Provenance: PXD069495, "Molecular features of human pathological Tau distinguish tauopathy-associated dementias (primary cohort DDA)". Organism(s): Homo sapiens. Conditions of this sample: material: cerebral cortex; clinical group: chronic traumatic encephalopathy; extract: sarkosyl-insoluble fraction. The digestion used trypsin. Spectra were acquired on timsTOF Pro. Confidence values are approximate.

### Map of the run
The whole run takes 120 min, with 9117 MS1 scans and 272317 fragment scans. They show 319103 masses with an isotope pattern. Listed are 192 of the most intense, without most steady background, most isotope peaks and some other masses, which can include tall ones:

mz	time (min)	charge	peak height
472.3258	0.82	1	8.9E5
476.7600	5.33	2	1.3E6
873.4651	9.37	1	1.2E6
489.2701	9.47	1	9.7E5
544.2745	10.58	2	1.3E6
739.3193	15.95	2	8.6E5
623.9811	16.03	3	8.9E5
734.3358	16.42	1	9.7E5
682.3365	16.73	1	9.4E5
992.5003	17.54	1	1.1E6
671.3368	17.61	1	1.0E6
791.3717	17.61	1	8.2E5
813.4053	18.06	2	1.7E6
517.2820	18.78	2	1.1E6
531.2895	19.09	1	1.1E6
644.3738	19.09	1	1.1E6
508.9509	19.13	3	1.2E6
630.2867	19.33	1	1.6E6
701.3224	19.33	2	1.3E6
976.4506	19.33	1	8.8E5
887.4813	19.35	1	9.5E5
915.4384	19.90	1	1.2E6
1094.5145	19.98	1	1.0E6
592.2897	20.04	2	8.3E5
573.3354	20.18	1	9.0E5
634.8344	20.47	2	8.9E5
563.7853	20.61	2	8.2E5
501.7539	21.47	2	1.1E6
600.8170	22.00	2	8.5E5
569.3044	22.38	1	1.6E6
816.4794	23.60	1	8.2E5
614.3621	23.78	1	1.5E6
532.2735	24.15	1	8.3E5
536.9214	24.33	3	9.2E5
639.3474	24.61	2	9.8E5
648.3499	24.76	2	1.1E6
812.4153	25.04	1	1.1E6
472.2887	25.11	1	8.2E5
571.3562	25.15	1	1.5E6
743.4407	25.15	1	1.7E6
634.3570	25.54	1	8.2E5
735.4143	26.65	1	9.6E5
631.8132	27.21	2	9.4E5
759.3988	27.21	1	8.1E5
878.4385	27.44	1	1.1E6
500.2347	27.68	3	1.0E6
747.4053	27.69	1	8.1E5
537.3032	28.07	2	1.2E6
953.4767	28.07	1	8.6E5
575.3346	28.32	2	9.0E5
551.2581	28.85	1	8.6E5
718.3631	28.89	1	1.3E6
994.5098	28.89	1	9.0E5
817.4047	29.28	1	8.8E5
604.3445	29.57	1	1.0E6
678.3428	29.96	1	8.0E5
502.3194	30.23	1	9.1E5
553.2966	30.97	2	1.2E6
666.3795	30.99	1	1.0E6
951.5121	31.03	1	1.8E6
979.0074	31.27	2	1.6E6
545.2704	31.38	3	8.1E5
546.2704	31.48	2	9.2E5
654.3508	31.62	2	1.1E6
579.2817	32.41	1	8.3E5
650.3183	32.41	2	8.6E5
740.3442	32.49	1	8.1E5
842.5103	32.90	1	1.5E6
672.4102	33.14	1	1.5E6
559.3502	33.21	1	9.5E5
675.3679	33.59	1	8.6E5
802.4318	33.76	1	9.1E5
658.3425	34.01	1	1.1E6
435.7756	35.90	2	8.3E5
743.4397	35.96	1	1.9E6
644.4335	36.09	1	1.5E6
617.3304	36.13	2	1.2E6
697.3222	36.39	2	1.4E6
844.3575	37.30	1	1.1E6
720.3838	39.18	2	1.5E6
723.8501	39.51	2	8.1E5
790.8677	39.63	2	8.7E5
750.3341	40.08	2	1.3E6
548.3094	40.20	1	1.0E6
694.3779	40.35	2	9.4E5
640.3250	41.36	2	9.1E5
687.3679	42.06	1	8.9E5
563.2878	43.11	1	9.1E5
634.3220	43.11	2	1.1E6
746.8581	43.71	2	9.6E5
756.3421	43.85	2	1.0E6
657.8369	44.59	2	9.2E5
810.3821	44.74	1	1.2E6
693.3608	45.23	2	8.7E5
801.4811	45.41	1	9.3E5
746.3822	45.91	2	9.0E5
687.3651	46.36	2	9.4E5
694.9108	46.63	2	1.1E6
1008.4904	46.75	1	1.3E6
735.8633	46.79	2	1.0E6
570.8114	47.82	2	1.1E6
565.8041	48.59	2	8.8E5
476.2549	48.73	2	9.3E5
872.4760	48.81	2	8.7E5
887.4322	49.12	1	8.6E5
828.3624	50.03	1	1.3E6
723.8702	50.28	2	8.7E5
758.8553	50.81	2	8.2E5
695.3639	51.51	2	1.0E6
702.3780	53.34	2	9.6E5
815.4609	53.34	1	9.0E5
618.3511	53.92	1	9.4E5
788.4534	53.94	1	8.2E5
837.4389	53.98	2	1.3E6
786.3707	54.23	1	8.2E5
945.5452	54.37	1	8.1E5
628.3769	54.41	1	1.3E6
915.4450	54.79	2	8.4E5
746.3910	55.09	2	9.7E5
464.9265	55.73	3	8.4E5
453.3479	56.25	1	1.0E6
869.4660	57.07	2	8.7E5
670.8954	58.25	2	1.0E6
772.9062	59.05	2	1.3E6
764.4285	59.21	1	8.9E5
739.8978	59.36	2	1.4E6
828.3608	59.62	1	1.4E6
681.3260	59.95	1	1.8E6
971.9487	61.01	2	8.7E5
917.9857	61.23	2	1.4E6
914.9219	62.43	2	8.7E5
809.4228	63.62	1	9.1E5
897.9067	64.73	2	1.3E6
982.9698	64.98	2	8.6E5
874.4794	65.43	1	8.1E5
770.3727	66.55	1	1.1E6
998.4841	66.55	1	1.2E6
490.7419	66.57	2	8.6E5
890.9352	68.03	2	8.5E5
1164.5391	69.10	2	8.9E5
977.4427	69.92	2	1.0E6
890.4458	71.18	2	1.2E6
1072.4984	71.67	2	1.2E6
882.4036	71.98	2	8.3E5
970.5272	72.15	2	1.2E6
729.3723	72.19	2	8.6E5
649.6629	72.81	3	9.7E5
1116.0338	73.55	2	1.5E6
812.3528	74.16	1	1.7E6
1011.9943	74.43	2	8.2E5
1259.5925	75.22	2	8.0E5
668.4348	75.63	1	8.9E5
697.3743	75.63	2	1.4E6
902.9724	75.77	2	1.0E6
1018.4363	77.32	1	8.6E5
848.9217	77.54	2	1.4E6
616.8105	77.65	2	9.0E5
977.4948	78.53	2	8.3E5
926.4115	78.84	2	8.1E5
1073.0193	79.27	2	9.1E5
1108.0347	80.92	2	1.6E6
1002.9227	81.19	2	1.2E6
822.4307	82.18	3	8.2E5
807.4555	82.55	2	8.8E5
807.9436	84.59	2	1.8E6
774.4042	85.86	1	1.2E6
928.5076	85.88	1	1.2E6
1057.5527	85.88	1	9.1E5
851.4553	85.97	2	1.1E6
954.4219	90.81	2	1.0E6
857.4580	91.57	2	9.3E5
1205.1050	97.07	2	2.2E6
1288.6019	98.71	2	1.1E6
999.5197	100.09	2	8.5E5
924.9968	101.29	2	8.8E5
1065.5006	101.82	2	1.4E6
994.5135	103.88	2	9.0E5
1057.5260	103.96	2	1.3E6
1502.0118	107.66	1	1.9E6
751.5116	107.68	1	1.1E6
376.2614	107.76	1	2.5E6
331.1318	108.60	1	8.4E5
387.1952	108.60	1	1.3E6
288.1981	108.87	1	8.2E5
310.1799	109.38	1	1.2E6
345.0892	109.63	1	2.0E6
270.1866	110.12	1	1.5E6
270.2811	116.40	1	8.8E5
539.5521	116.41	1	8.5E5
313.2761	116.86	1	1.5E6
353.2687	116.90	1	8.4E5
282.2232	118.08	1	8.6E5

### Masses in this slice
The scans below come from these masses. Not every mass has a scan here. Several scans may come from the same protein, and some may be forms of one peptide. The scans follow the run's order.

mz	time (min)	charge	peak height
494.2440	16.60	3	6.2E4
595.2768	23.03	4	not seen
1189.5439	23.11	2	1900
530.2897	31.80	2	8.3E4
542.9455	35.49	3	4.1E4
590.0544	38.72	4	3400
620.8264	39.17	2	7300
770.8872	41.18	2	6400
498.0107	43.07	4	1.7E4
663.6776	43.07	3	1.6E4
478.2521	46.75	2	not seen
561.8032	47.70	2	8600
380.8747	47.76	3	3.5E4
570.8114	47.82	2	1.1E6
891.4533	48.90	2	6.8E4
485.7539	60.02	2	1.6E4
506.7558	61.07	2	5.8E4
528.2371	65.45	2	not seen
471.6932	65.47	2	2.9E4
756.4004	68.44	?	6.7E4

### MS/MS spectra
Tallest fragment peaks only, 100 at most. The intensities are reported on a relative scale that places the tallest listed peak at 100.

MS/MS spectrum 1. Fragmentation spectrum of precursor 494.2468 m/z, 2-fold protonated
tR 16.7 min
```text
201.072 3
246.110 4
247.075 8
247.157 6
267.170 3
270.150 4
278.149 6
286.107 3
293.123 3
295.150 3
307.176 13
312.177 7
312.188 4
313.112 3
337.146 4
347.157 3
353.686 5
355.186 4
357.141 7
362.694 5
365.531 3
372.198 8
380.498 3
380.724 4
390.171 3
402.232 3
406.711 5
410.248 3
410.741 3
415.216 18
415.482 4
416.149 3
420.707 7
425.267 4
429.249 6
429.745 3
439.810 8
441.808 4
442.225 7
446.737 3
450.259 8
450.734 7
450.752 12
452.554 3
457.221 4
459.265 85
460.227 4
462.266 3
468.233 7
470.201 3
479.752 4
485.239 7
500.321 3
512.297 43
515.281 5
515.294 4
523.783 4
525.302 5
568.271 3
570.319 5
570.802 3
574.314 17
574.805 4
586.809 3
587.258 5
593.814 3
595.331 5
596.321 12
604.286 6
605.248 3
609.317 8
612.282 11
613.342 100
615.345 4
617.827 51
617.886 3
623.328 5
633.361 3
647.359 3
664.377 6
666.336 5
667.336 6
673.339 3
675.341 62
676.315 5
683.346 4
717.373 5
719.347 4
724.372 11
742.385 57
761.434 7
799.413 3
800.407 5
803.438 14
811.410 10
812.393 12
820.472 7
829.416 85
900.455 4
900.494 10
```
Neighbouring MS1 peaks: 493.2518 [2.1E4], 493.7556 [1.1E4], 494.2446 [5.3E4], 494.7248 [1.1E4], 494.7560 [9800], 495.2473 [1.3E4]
Fragment annotation: 312.177 (y2); 425.267 (y3); 512.297 (y4); 613.342 (y5); 307.176 (y5++); 742.385 (y6); 829.416 (y7); 415.216 (y7++); 900.455 (y8); 450.734 (y8++); 246.110 (b3); 676.315 (b7); 295.150 (y2-NH3); 595.331 (y5-H2O); 596.321 (y5-NH3); 724.372 (y6-H2O); 362.694 (y6-H2O++); 811.410 (y7-H2O); 812.393 (y7-NH3); 442.225 (y8-NH3++); 357.141 (b4-H2O); 485.239 (precursor-H2O++)
Candidates, best first:
#1 SASETSLHR (firm, 99%)

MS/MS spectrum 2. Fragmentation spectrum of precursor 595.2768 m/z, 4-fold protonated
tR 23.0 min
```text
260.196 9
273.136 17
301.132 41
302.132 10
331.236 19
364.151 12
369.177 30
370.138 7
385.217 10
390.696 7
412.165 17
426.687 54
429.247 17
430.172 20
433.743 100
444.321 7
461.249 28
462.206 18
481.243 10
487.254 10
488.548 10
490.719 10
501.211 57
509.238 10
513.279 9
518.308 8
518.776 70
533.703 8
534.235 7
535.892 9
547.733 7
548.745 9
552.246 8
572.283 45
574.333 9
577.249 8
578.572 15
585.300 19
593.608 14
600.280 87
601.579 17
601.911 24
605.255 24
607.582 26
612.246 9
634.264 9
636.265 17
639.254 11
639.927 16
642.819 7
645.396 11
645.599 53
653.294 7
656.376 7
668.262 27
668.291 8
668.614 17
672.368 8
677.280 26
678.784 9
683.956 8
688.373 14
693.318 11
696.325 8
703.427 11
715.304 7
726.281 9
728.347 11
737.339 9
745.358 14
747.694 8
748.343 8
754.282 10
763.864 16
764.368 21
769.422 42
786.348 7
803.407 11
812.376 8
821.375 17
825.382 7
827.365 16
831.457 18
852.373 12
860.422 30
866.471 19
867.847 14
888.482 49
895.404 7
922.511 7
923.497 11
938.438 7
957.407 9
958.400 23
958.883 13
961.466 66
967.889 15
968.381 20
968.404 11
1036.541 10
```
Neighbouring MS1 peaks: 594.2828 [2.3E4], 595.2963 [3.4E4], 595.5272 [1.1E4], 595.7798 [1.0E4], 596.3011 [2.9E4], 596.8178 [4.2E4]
Fragment annotation: 260.196 (y2); 331.236 (y3); 444.321 (y4); 645.396 (y6); 831.457 (y8); 888.482 (y9); 513.279 (y10++); 585.300 (y12++); 642.819 (y13++); 728.347 (y15++); 763.864 (y16++); 821.375 (y17++); 593.608 (y18+++); 693.318 (y21+++); 301.132 (b2); 430.172 (b3); 501.211 (b4); 600.280 (b5); 737.339 (b6); 369.177 (b6++); 852.373 (b7); 426.687 (b7++); 462.206 (b8++); 490.719 (b9++); 547.733 (b10++); 605.255 (b11++); 677.280 (b13++); 578.572 (b17+++); 607.582 (b18+++); 967.889 (b19++); 645.599 (b19+++); 812.376 (y17-H2O++); 412.165 (b3-H2O); 668.262 (b13-H2O++); 958.883 (b19-H2O++); 273.136 (a2); 572.283 (a5); 364.151 (YEA internal); 764.368 (y16++ isotope)
Candidates, best first:
#1 HYEAVHDAGNDSGHGGESNLALK (firm, 99%)

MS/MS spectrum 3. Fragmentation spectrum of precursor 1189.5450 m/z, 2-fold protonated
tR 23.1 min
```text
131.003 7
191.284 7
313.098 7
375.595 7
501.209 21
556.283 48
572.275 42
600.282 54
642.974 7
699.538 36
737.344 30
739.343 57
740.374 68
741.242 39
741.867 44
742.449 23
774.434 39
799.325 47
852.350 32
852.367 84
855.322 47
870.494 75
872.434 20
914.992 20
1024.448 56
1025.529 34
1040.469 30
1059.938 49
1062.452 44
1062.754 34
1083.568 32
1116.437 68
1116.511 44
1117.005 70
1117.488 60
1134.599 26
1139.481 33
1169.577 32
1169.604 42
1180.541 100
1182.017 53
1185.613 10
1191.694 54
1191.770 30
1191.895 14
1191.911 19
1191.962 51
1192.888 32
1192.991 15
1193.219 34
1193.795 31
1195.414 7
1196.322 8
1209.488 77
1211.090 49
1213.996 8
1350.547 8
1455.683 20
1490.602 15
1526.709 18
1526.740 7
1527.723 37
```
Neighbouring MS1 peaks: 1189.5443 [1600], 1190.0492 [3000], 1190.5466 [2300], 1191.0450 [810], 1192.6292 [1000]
Same neutral mass as scan 2, in a different charge state and at about the same time. The peaks in common include that scan's b4, b5, b6 and b7.
Fragment annotation: 774.434 (y7); 1025.529 (y10); 1169.604 (y12); 1455.683 (y15); 1526.709 (y16); 501.209 (b4); 600.282 (b5); 737.344 (b6); 852.367 (b7); 1209.488 (b11); 1490.602 (b14); 1024.448 (b20++); 1059.938 (b21++); 1116.511 (b22++); 1180.541 (precursor-H2O++); 1117.005 (b22++ isotope)
Candidates, best first:
#1 HYEAVHDAGNDSGHGGESNLALK (firm, 99%)

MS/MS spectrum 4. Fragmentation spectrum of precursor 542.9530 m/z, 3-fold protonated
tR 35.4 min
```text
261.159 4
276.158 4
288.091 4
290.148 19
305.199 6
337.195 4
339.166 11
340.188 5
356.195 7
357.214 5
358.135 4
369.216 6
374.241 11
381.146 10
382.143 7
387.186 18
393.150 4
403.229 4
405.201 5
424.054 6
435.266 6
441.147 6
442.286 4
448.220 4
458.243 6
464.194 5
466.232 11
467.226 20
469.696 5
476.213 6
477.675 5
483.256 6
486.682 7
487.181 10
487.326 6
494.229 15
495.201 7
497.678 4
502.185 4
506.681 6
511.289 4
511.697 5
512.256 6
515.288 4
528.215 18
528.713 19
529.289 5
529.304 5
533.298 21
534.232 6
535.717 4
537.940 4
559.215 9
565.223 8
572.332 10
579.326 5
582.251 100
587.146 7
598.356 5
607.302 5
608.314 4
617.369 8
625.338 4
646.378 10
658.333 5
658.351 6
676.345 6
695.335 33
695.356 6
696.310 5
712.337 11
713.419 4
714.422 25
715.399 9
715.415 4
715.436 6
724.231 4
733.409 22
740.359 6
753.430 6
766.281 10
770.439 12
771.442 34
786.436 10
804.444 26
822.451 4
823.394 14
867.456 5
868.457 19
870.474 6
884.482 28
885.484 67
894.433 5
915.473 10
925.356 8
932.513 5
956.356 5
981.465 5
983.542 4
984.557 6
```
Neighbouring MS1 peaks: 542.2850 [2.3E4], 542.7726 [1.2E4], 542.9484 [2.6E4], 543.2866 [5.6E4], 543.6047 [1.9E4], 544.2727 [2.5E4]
Fragment annotation: 276.158 (y2); 405.201 (y3); 533.298 (y4); 646.378 (y5); 733.409 (y6); 804.444 (y7); 932.513 (y8); 582.251 (b5); 695.335 (b6); 823.394 (b7); 894.433 (b8); 981.465 (b9); 676.345 (b12++); 387.186 (y3-H2O); 515.288 (y4-H2O); 715.399 (y6-H2O); 786.436 (y7-H2O); 915.473 (y8-NH3); 458.243 (y8-NH3++); 339.166 (b3-H2O); 467.226 (b4-H2O); 565.223 (b5-NH3)
Candidates, best first:
#1 QEVQD[Dehydrated]LQASLKEEK (tentative, 45%)
#2 QE[Dehydrated]VQDLQASLKEEK (tentative, 40%)
#3 another sequence or form (speculative, 15%)
The peaks do not settle the modification site.

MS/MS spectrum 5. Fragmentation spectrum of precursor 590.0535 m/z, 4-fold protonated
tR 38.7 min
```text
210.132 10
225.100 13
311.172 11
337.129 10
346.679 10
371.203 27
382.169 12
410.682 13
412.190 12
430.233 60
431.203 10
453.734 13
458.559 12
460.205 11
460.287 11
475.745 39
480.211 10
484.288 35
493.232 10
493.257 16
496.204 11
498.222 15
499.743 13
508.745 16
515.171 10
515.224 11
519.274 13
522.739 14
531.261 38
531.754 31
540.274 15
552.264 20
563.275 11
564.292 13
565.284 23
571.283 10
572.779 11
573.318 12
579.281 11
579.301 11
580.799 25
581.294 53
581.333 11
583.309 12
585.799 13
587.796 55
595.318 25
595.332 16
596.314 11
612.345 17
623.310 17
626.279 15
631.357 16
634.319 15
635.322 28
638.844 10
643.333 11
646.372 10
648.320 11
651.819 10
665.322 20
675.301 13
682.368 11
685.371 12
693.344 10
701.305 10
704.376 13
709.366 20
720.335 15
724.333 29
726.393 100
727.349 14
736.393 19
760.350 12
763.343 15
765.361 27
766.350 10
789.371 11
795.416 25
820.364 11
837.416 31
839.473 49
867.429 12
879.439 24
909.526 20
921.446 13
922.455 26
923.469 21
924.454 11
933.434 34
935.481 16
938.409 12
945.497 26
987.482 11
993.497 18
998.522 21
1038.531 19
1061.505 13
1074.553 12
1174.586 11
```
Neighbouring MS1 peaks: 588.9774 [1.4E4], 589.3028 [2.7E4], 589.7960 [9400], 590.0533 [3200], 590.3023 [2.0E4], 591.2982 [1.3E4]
Fragment annotation: 371.203 (y3); 484.288 (y4); 612.345 (y5); 726.393 (y6); 839.473 (y7); 498.222 (b4); 626.279 (b5); 763.343 (b6); 382.169 (b6++); 820.364 (b7); 410.682 (b7++); 933.434 (b8); 1061.505 (b9); 531.261 (b9++); 1174.586 (b10); 587.796 (b10++); 651.819 (b11++); 595.318 (y5-NH3); 709.366 (y6-NH3); 1038.531 (y9-NH3); 519.274 (y9-H2O++); 583.309 (y10-H2O++); 704.376 (y12-NH3++); 480.211 (b4-H2O); 522.739 (b9-NH3++); 579.281 (b10-NH3++); 585.799 (precursor-NH3++++)
Candidates, best first:
#1 [Glu->pyro-Glu]-EEKEQHGLQLQSEINQLHSK (fair, 75%)
#2 another sequence or form (speculative, 25%)

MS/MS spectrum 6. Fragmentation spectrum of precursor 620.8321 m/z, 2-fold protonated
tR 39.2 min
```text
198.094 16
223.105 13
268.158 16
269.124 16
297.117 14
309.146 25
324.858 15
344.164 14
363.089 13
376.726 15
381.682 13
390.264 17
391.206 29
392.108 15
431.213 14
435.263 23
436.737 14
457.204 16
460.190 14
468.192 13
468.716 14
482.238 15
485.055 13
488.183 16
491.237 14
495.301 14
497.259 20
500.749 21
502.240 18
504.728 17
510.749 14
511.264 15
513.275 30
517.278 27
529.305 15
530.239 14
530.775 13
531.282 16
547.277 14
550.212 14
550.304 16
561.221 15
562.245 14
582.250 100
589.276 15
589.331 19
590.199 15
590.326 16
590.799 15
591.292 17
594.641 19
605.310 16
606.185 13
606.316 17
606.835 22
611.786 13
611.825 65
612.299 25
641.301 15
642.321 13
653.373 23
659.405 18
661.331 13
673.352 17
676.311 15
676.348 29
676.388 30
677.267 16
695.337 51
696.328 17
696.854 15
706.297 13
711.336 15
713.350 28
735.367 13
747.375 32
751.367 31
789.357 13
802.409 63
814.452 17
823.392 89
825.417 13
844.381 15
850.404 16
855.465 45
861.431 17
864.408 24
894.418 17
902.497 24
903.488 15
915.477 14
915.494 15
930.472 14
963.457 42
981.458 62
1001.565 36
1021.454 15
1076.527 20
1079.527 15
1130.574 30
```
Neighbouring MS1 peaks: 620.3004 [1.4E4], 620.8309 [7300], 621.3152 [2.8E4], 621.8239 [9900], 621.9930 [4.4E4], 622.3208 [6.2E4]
Fragment annotation: 659.405 (y6); 902.497 (y8); 1001.565 (y9); 582.250 (b5); 695.337 (b6); 823.392 (b7); 894.418 (b8); 981.458 (b9); 529.305 (y5-NH3); 963.457 (b9-H2O); 1076.527 (b10-H2O); 611.825 (precursor-H2O++)
Candidates, best first:
#1 QE[Dehydrated]VQDLQASLK (speculative, 30%)
#2 another sequence or form (fair, 70%)

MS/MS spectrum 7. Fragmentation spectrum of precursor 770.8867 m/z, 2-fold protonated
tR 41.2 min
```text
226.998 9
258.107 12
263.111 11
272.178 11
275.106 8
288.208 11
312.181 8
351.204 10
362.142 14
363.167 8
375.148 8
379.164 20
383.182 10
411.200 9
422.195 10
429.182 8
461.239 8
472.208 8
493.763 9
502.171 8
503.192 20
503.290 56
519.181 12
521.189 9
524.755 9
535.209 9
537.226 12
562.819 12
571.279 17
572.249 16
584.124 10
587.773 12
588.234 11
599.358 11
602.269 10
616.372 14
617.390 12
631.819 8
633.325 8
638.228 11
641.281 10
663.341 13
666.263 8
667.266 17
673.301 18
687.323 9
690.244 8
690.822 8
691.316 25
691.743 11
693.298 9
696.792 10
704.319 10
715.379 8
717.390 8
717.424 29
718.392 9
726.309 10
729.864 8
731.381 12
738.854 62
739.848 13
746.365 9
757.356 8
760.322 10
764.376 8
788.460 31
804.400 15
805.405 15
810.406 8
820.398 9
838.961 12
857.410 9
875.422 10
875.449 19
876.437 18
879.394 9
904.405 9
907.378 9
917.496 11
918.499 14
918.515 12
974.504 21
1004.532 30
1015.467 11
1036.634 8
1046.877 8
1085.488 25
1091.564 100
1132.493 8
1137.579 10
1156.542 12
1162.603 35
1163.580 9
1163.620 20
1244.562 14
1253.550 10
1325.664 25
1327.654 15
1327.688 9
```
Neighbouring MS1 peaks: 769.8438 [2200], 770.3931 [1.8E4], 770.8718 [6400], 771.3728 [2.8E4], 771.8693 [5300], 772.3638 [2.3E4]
Fragment annotation: 288.208 (y2); 503.290 (y4); 616.372 (y5); 717.424 (y6); 788.460 (y7); 917.496 (y8); 1004.532 (y9); 1091.564 (y10); 1162.603 (y11); 1325.664 (y12); 663.341 (y12++); 379.164 (b3); 537.226 (b5); 1253.550 (b12); 599.358 (y5-NH3); 493.763 (y9-H2O++); 907.378 (b9-H2O); 363.167 (QYA internal); 375.148 (ASSE internal)
Candidates, best first:
#1 SQYASSEATISQLR (firm, 99%)

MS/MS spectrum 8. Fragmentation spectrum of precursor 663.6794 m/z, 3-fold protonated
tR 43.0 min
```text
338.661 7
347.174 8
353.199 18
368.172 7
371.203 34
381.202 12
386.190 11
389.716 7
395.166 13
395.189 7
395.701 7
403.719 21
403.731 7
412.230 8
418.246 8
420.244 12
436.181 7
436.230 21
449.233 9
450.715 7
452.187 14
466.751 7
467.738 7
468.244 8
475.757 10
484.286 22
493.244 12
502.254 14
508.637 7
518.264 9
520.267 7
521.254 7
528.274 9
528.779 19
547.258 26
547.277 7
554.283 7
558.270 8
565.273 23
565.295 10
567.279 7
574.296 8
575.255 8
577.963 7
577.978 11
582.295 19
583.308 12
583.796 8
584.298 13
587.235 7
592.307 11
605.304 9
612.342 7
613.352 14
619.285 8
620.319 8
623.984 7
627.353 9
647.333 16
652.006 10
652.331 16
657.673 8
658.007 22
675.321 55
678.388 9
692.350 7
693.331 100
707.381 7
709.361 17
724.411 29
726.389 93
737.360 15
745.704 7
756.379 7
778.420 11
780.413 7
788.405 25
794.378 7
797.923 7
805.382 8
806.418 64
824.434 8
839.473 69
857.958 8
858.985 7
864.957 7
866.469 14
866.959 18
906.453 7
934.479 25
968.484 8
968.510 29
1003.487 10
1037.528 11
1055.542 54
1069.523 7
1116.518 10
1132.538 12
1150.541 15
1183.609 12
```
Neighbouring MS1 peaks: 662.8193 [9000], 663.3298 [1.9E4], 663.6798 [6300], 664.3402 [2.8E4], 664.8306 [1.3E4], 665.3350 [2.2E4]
Fragment annotation: 371.203 (y3); 484.286 (y4); 612.342 (y5); 726.389 (y6); 839.473 (y7); 420.244 (y7++); 968.510 (y8); 1055.542 (y9); 528.274 (y9++); 1183.609 (y10); 592.307 (y10++); 797.923 (y14++); 866.469 (y15++); 577.978 (y15+++); 395.166 (b3); 452.187 (b4); 565.273 (b5); 693.331 (b6); 347.174 (b6++); 806.418 (b7); 403.719 (b7++); 934.479 (b8); 467.738 (b8++); 1150.541 (b10); 353.199 (y3-H2O); 709.361 (y6-NH3); 475.757 (y8-H2O++); 1037.528 (y9-H2O); 583.308 (y10-H2O++); 583.796 (y10-NH3++); 857.958 (y15-NH3++); 547.258 (b5-H2O); 675.321 (b6-H2O); 338.661 (b6-NH3++); 788.405 (b7-H2O); 1003.487 (b9-H2O); 502.254 (b9-H2O++); 1132.538 (b10-H2O); 778.420 (a7); 657.673 (precursor-H2O+++); 658.007 (precursor-NH3+++); 436.230 (QHGL internal); 468.244 (b8++ isotope)
Candidates, best first:
#1 EQHGLQLQSEINQLHSK (firm, 99%)

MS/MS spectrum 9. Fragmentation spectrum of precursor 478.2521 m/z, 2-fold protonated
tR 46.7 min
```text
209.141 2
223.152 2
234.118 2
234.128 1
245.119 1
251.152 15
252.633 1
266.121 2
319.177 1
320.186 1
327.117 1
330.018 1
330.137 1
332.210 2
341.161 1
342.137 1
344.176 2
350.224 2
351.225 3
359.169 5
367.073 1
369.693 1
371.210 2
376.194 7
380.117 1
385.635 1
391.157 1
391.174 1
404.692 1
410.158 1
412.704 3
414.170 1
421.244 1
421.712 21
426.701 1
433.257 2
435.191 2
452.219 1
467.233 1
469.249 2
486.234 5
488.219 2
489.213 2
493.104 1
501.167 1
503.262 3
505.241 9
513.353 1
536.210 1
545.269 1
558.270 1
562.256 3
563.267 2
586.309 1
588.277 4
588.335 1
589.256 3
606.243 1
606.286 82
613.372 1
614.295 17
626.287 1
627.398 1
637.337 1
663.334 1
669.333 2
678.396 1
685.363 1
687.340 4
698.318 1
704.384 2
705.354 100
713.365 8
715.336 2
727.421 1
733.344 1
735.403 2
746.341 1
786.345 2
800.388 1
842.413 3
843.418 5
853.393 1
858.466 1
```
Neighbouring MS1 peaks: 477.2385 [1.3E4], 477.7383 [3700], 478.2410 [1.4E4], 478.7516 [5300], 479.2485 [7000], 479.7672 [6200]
Fragment annotation: 319.177 (y3); 376.194 (y4); 505.241 (y5); 606.286 (y6); 705.354 (y7); 842.413 (y8); 421.712 (y8++); 251.152 (b2); 350.224 (b3); 637.337 (b6); 359.169 (y4-NH3); 488.219 (y5-NH3); 588.277 (y6-H2O); 589.256 (y6-NH3); 687.340 (y7-H2O); 344.176 (y7-H2O++); 412.704 (y8-H2O++); 332.210 (b3-H2O); 433.257 (b4-H2O); 223.152 (a2); 469.249 (precursor-H2O++)
Candidates, best first:
#1 LHVTEGSGR (firm, 99%)

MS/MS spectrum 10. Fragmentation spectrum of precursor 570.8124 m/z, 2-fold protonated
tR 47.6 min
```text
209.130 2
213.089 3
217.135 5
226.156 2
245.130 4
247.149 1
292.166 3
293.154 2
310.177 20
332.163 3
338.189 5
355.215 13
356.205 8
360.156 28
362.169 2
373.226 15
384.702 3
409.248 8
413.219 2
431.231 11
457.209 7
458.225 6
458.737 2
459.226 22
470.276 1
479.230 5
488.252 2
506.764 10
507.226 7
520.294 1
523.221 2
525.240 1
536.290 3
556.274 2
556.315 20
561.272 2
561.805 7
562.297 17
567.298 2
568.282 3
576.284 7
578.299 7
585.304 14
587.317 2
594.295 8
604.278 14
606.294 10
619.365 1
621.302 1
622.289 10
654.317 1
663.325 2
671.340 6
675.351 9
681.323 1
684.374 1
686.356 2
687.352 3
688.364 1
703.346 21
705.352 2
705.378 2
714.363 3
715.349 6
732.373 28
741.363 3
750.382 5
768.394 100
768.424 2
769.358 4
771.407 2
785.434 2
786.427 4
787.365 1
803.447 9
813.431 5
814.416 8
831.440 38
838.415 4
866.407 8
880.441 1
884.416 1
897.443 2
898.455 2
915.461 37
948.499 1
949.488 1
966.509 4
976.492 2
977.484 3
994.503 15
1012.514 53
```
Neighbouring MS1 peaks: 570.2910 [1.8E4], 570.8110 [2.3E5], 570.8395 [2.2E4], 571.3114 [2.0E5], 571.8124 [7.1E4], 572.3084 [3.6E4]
Fragment annotation: 310.177 (y2); 409.248 (y3); 556.315 (y4); 671.340 (y5); 768.394 (y6); 384.702 (y6++); 915.461 (y7); 1012.514 (y8); 506.764 (y8++); 226.156 (b2); 373.226 (b3); 470.276 (b4); 585.304 (b5); 293.154 (b5++); 732.373 (b6); 831.440 (b7); 994.503 (b8); 292.166 (y2-H2O); 654.317 (y5-NH3); 750.382 (y6-H2O); 897.443 (y7-H2O); 209.130 (b2-NH3); 355.215 (b3-H2O); 567.298 (b5-H2O); 568.282 (b5-NH3); 714.363 (b6-H2O); 715.349 (b6-NH3); 813.431 (b7-H2O); 814.416 (b7-NH3); 976.492 (b8-H2O); 977.484 (b8-NH3); 803.447 (a7); 966.509 (a8); 561.805 (precursor-H2O++); 562.297 (precursor-NH3++); 213.089 (PD internal); 217.135 (PF-CO internal); 245.130 (PF internal); 360.156 (FPD internal); 362.169 (DFV internal); 457.209 (PFPD internal); 459.226 (PDFV internal); 507.226 (FPDF internal); 604.278 (PFPDF internal); 622.289 (PDFVY internal); 703.346 (PFPDFV internal)
Candidates, best first:
#1 KPFPDFVYK (firm, 99%)

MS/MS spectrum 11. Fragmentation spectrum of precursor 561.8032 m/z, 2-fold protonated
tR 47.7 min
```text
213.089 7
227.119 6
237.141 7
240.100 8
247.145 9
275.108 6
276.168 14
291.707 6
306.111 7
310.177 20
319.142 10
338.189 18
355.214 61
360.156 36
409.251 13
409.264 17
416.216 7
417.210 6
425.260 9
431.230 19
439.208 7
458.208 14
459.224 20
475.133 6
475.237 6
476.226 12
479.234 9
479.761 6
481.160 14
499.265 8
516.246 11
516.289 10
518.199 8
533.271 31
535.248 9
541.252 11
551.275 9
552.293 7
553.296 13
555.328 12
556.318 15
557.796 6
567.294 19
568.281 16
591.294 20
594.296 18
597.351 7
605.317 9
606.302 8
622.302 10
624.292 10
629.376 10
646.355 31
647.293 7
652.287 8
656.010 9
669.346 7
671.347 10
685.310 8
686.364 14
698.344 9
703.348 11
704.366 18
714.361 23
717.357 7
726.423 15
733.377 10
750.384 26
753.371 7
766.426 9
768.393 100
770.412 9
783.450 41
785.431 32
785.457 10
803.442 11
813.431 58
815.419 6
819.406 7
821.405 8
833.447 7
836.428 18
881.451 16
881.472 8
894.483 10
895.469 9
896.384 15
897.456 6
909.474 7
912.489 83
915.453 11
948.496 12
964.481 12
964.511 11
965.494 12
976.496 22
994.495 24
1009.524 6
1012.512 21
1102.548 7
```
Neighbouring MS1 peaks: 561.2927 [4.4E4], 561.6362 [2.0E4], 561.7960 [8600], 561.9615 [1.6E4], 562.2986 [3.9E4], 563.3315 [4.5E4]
Fragment annotation: none made
Candidates, best first: not identified

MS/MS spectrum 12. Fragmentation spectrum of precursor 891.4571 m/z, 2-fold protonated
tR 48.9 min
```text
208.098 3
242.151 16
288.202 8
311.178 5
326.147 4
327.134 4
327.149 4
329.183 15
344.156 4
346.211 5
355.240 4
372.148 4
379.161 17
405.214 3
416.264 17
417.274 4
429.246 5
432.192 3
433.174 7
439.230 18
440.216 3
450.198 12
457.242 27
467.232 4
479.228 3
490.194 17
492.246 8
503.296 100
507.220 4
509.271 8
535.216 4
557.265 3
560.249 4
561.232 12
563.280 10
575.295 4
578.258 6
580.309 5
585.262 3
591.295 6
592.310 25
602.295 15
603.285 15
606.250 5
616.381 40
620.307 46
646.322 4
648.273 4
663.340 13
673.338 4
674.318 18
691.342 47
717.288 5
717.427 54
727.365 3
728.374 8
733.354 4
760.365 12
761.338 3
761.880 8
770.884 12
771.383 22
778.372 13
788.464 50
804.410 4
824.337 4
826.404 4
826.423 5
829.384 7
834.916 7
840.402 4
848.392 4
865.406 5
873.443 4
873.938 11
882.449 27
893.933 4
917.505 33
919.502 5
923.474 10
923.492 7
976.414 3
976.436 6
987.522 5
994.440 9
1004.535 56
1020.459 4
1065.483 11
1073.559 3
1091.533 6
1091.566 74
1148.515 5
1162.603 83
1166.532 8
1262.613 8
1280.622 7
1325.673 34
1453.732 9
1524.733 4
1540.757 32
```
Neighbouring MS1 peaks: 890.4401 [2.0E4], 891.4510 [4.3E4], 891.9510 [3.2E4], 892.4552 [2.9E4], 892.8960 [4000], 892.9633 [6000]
Compared with scan 7, the neutral mass is about 241.14 Da heavier. Shared peaks include that scan's y6, y7, y8, y9, y10, y11, y12 and y12++. Moved by the same mass: that scan's b3 to 620.307 (b5 here), b5 to 778.372 (b7 here).
Fragment annotation: 288.202 (y2); 416.264 (y3); 503.296 (y4); 616.381 (y5); 717.427 (y6); 788.464 (y7); 917.505 (y8); 1004.535 (y9); 1091.566 (y10); 1162.603 (y11); 1325.673 (y12); 663.340 (y12++); 1453.732 (y13); 727.365 (y13++); 1540.757 (y14); 770.884 (y14++); 834.916 (y15++); 242.151 (b2); 329.183 (b3); 457.242 (b4); 620.307 (b5); 691.342 (b6); 778.372 (b7); 865.406 (b8); 994.440 (b9); 1065.483 (b10); 1166.532 (b11); 987.522 (y9-NH3); 1073.559 (y10-H2O); 761.880 (y14-H2O++); 826.404 (y15-NH3++); 439.230 (b4-H2O); 440.216 (b4-NH3); 602.295 (b5-H2O); 603.285 (b5-NH3); 673.338 (b6-H2O); 674.318 (b6-NH3); 760.365 (b7-H2O); 761.338 (b7-NH3); 848.392 (b8-NH3); 976.436 (b9-H2O); 1148.515 (b11-H2O); 429.246 (a4); 592.310 (a5); 882.449 (precursor-H2O++); 326.147 (QSQ-H2O internal); 344.156 (QSQ internal); 379.161 (SQY internal); 450.198 (SQYA internal); 507.220 (QSQY internal)
Candidates, best first:
#1 LQSQYASSEATISQLR (firm, 99%)

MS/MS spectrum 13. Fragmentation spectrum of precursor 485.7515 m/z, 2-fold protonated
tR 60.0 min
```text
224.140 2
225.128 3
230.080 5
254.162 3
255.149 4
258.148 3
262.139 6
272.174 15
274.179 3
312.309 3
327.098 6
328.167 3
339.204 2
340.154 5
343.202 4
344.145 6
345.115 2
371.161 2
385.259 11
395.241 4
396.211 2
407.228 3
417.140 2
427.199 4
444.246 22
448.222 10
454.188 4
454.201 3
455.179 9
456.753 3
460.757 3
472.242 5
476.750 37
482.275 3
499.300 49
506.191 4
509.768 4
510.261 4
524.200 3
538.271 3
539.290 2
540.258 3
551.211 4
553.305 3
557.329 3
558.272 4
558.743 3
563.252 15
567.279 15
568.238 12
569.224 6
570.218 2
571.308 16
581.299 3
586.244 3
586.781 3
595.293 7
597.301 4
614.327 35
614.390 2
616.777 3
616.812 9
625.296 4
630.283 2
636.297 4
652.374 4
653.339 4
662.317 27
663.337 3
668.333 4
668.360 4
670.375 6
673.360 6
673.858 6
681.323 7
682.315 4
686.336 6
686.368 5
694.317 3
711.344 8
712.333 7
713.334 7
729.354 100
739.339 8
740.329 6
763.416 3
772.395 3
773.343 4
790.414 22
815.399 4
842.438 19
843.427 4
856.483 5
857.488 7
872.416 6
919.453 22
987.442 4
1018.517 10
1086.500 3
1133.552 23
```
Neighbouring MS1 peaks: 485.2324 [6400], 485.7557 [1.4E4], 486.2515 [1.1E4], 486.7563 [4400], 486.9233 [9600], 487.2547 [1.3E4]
Fragment annotation: 272.174 (y2); 385.259 (y3); 499.300 (y4); 614.327 (y5); 729.354 (y6); 842.438 (y7); 586.244 (b5); 254.162 (y2-H2O); 255.149 (y2-NH3); 482.275 (y4-NH3); 597.301 (y5-NH3); 711.344 (y6-H2O); 712.333 (y6-NH3); 224.140 (b2-H2O); 340.154 (b3-NH3); 455.179 (b4-NH3); 568.238 (b5-H2O); 569.224 (b5-NH3); 681.323 (b6-H2O); 476.750 (precursor-H2O++); 344.145 (IDD internal)
Candidates, best first:
#1 QIDDNIPR (firm, 99%)

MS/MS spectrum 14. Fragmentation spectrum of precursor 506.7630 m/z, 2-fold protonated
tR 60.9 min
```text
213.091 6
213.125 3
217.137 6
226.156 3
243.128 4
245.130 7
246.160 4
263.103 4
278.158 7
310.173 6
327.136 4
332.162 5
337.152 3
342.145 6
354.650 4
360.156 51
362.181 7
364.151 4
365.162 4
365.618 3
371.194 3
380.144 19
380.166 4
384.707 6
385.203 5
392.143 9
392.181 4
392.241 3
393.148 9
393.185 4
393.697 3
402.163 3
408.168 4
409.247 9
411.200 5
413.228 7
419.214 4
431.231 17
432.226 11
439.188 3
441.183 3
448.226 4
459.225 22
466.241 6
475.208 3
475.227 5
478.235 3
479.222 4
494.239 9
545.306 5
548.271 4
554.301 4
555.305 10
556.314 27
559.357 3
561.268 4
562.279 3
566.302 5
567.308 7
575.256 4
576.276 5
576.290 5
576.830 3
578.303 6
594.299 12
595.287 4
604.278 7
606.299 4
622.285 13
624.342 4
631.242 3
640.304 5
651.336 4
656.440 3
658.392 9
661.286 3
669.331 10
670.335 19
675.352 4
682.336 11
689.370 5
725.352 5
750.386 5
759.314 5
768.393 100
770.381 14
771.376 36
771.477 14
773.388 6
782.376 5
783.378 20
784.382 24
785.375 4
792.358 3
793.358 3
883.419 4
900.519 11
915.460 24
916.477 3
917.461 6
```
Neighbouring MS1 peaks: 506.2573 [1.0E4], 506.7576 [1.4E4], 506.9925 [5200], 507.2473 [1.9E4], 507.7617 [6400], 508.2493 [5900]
Compared with scan 10, this peptide measures about 128.10 Da lighter. Recurring here: scan 10's y2, y3, y4, y6, y6++ and y7. Moved by the same mass: that scan's b3 to 245.130 (b2 here), b6 to 604.278 (b5 here).
Fragment annotation: 310.173 (y2); 409.247 (y3); 556.314 (y4); 768.393 (y6); 384.707 (y6++); 915.460 (y7); 245.130 (b2); 604.278 (b5); 750.386 (y6-H2O); 217.137 (a2); 360.156 (FPD internal); 459.225 (PDFV internal); 622.285 (PDFVY internal)
Candidates, best first:
#1 PFPDFVYK (good, 95%)

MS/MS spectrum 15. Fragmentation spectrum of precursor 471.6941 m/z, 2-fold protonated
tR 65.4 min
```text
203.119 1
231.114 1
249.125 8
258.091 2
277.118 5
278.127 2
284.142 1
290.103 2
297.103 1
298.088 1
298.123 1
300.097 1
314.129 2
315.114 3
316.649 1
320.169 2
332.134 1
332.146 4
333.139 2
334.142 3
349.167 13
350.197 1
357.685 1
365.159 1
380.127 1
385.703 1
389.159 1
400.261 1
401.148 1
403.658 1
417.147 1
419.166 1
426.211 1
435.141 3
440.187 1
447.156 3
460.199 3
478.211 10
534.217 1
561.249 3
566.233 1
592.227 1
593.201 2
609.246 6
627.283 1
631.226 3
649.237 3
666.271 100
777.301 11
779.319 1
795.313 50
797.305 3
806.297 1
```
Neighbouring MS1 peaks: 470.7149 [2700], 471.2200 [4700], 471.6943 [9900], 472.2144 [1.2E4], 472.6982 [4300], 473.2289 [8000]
Fragment annotation: 349.167 (y2); 478.211 (y3); 609.246 (y4); 666.271 (y5); 795.313 (y6); 277.118 (b2); 334.142 (b3); 332.134 (y2-NH3); 460.199 (y3-H2O); 592.227 (y4-NH3); 649.237 (y5-NH3); 777.301 (y6-H2O); 389.159 (y6-H2O++); 249.125 (a2); 435.141 (MEC[Propionamide] internal); 447.156 (EGME internal)
Candidates, best first:
#1 FEGMEC[Propionamide]R (firm, 99%)

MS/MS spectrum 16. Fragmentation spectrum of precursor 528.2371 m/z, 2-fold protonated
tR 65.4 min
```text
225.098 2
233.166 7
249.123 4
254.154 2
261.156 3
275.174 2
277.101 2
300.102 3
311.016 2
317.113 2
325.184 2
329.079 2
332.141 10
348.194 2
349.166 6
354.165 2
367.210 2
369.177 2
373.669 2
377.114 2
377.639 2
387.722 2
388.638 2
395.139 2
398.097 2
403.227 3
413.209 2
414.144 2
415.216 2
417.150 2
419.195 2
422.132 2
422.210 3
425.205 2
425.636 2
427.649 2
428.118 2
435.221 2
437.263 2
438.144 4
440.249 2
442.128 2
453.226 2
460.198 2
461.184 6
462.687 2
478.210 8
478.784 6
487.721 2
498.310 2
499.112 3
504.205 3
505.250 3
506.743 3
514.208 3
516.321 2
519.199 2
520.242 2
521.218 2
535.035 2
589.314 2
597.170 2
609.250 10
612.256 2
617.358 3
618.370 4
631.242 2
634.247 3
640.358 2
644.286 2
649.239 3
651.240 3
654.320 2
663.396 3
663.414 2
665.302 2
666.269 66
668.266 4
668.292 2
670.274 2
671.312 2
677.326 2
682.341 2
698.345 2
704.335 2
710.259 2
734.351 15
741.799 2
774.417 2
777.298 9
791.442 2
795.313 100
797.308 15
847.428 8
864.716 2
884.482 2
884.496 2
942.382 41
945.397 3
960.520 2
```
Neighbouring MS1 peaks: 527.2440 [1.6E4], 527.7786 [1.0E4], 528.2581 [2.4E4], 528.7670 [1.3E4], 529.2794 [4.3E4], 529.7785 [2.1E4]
Against scan 15, the neutral mass is about 113.09 Da heavier. Recurring here: that scan's y2, y3, y4, y5 and y6.
Fragment annotation: 349.166 (y2); 478.210 (y3); 609.250 (y4); 666.269 (y5); 795.313 (y6); 942.382 (y7); 261.156 (b2); 332.141 (y2-NH3); 460.198 (y3-H2O); 461.184 (y3-NH3); 649.239 (y5-NH3); 777.298 (y6-H2O); 462.687 (y7-H2O++); 233.166 (a2)
Candidates, best first:
#1 IFEGMEC[Propionamide]R (firm, 99%)

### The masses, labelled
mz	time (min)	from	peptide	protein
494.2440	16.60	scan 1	SASETSLHR	EEA1
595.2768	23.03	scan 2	HYEAVHDAGNDSGHGGESNLALK	EEA1
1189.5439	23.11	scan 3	HYEAVHDAGNDSGHGGESNLALK	EEA1
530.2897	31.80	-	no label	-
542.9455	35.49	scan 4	QEVQD[Dehydrated]LQASLKEEK (site uncertain)	EEA1
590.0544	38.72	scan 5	[Glu->pyro-Glu]-EEKEQHGLQLQSEINQLHSK (uncertain)	EEA1, if the peptide is right
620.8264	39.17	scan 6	QE[Dehydrated]VQDLQASLK (only a guess)	EEA1, if the peptide is right
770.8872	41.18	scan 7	SQYASSEATISQLR	EEA1
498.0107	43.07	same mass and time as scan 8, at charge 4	EQHGLQLQSEINQLHSK	EEA1
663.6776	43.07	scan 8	EQHGLQLQSEINQLHSK	EEA1
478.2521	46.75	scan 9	LHVTEGSGR	DPYSL2
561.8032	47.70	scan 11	no label	-
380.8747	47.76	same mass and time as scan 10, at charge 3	KPFPDFVYK	DPYSL2
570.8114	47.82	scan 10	KPFPDFVYK	DPYSL2
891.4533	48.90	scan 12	LQSQYASSEATISQLR	EEA1
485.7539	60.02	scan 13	QIDDNIPR	DPYSL2
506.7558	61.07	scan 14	PFPDFVYK	DPYSL2
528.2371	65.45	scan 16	IFEGMEC[Propionamide]R	DPYSL2
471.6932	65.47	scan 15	FEGMEC[Propionamide]R	DPYSL2
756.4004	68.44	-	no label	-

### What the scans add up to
- Scans 1, 2, 3, 4, 7, 8 and 12: 6 peptides of Early endosome antigen 1 (EEA1, Q15075). These scans cover residues 59-81, 90-103, 258-273, 354-362 and 406-422 of its 1411 residues. Scans 5 and 6 may belong here too.
- Scans 9, 10, 13, 14, 15 and 16: 6 peptides of Dihydropyrimidinase-related protein 2 (DPYSL2, Q16555). These scans cover residues 433-440, 459-467, 472-480 and 545-552 of its 572 residues.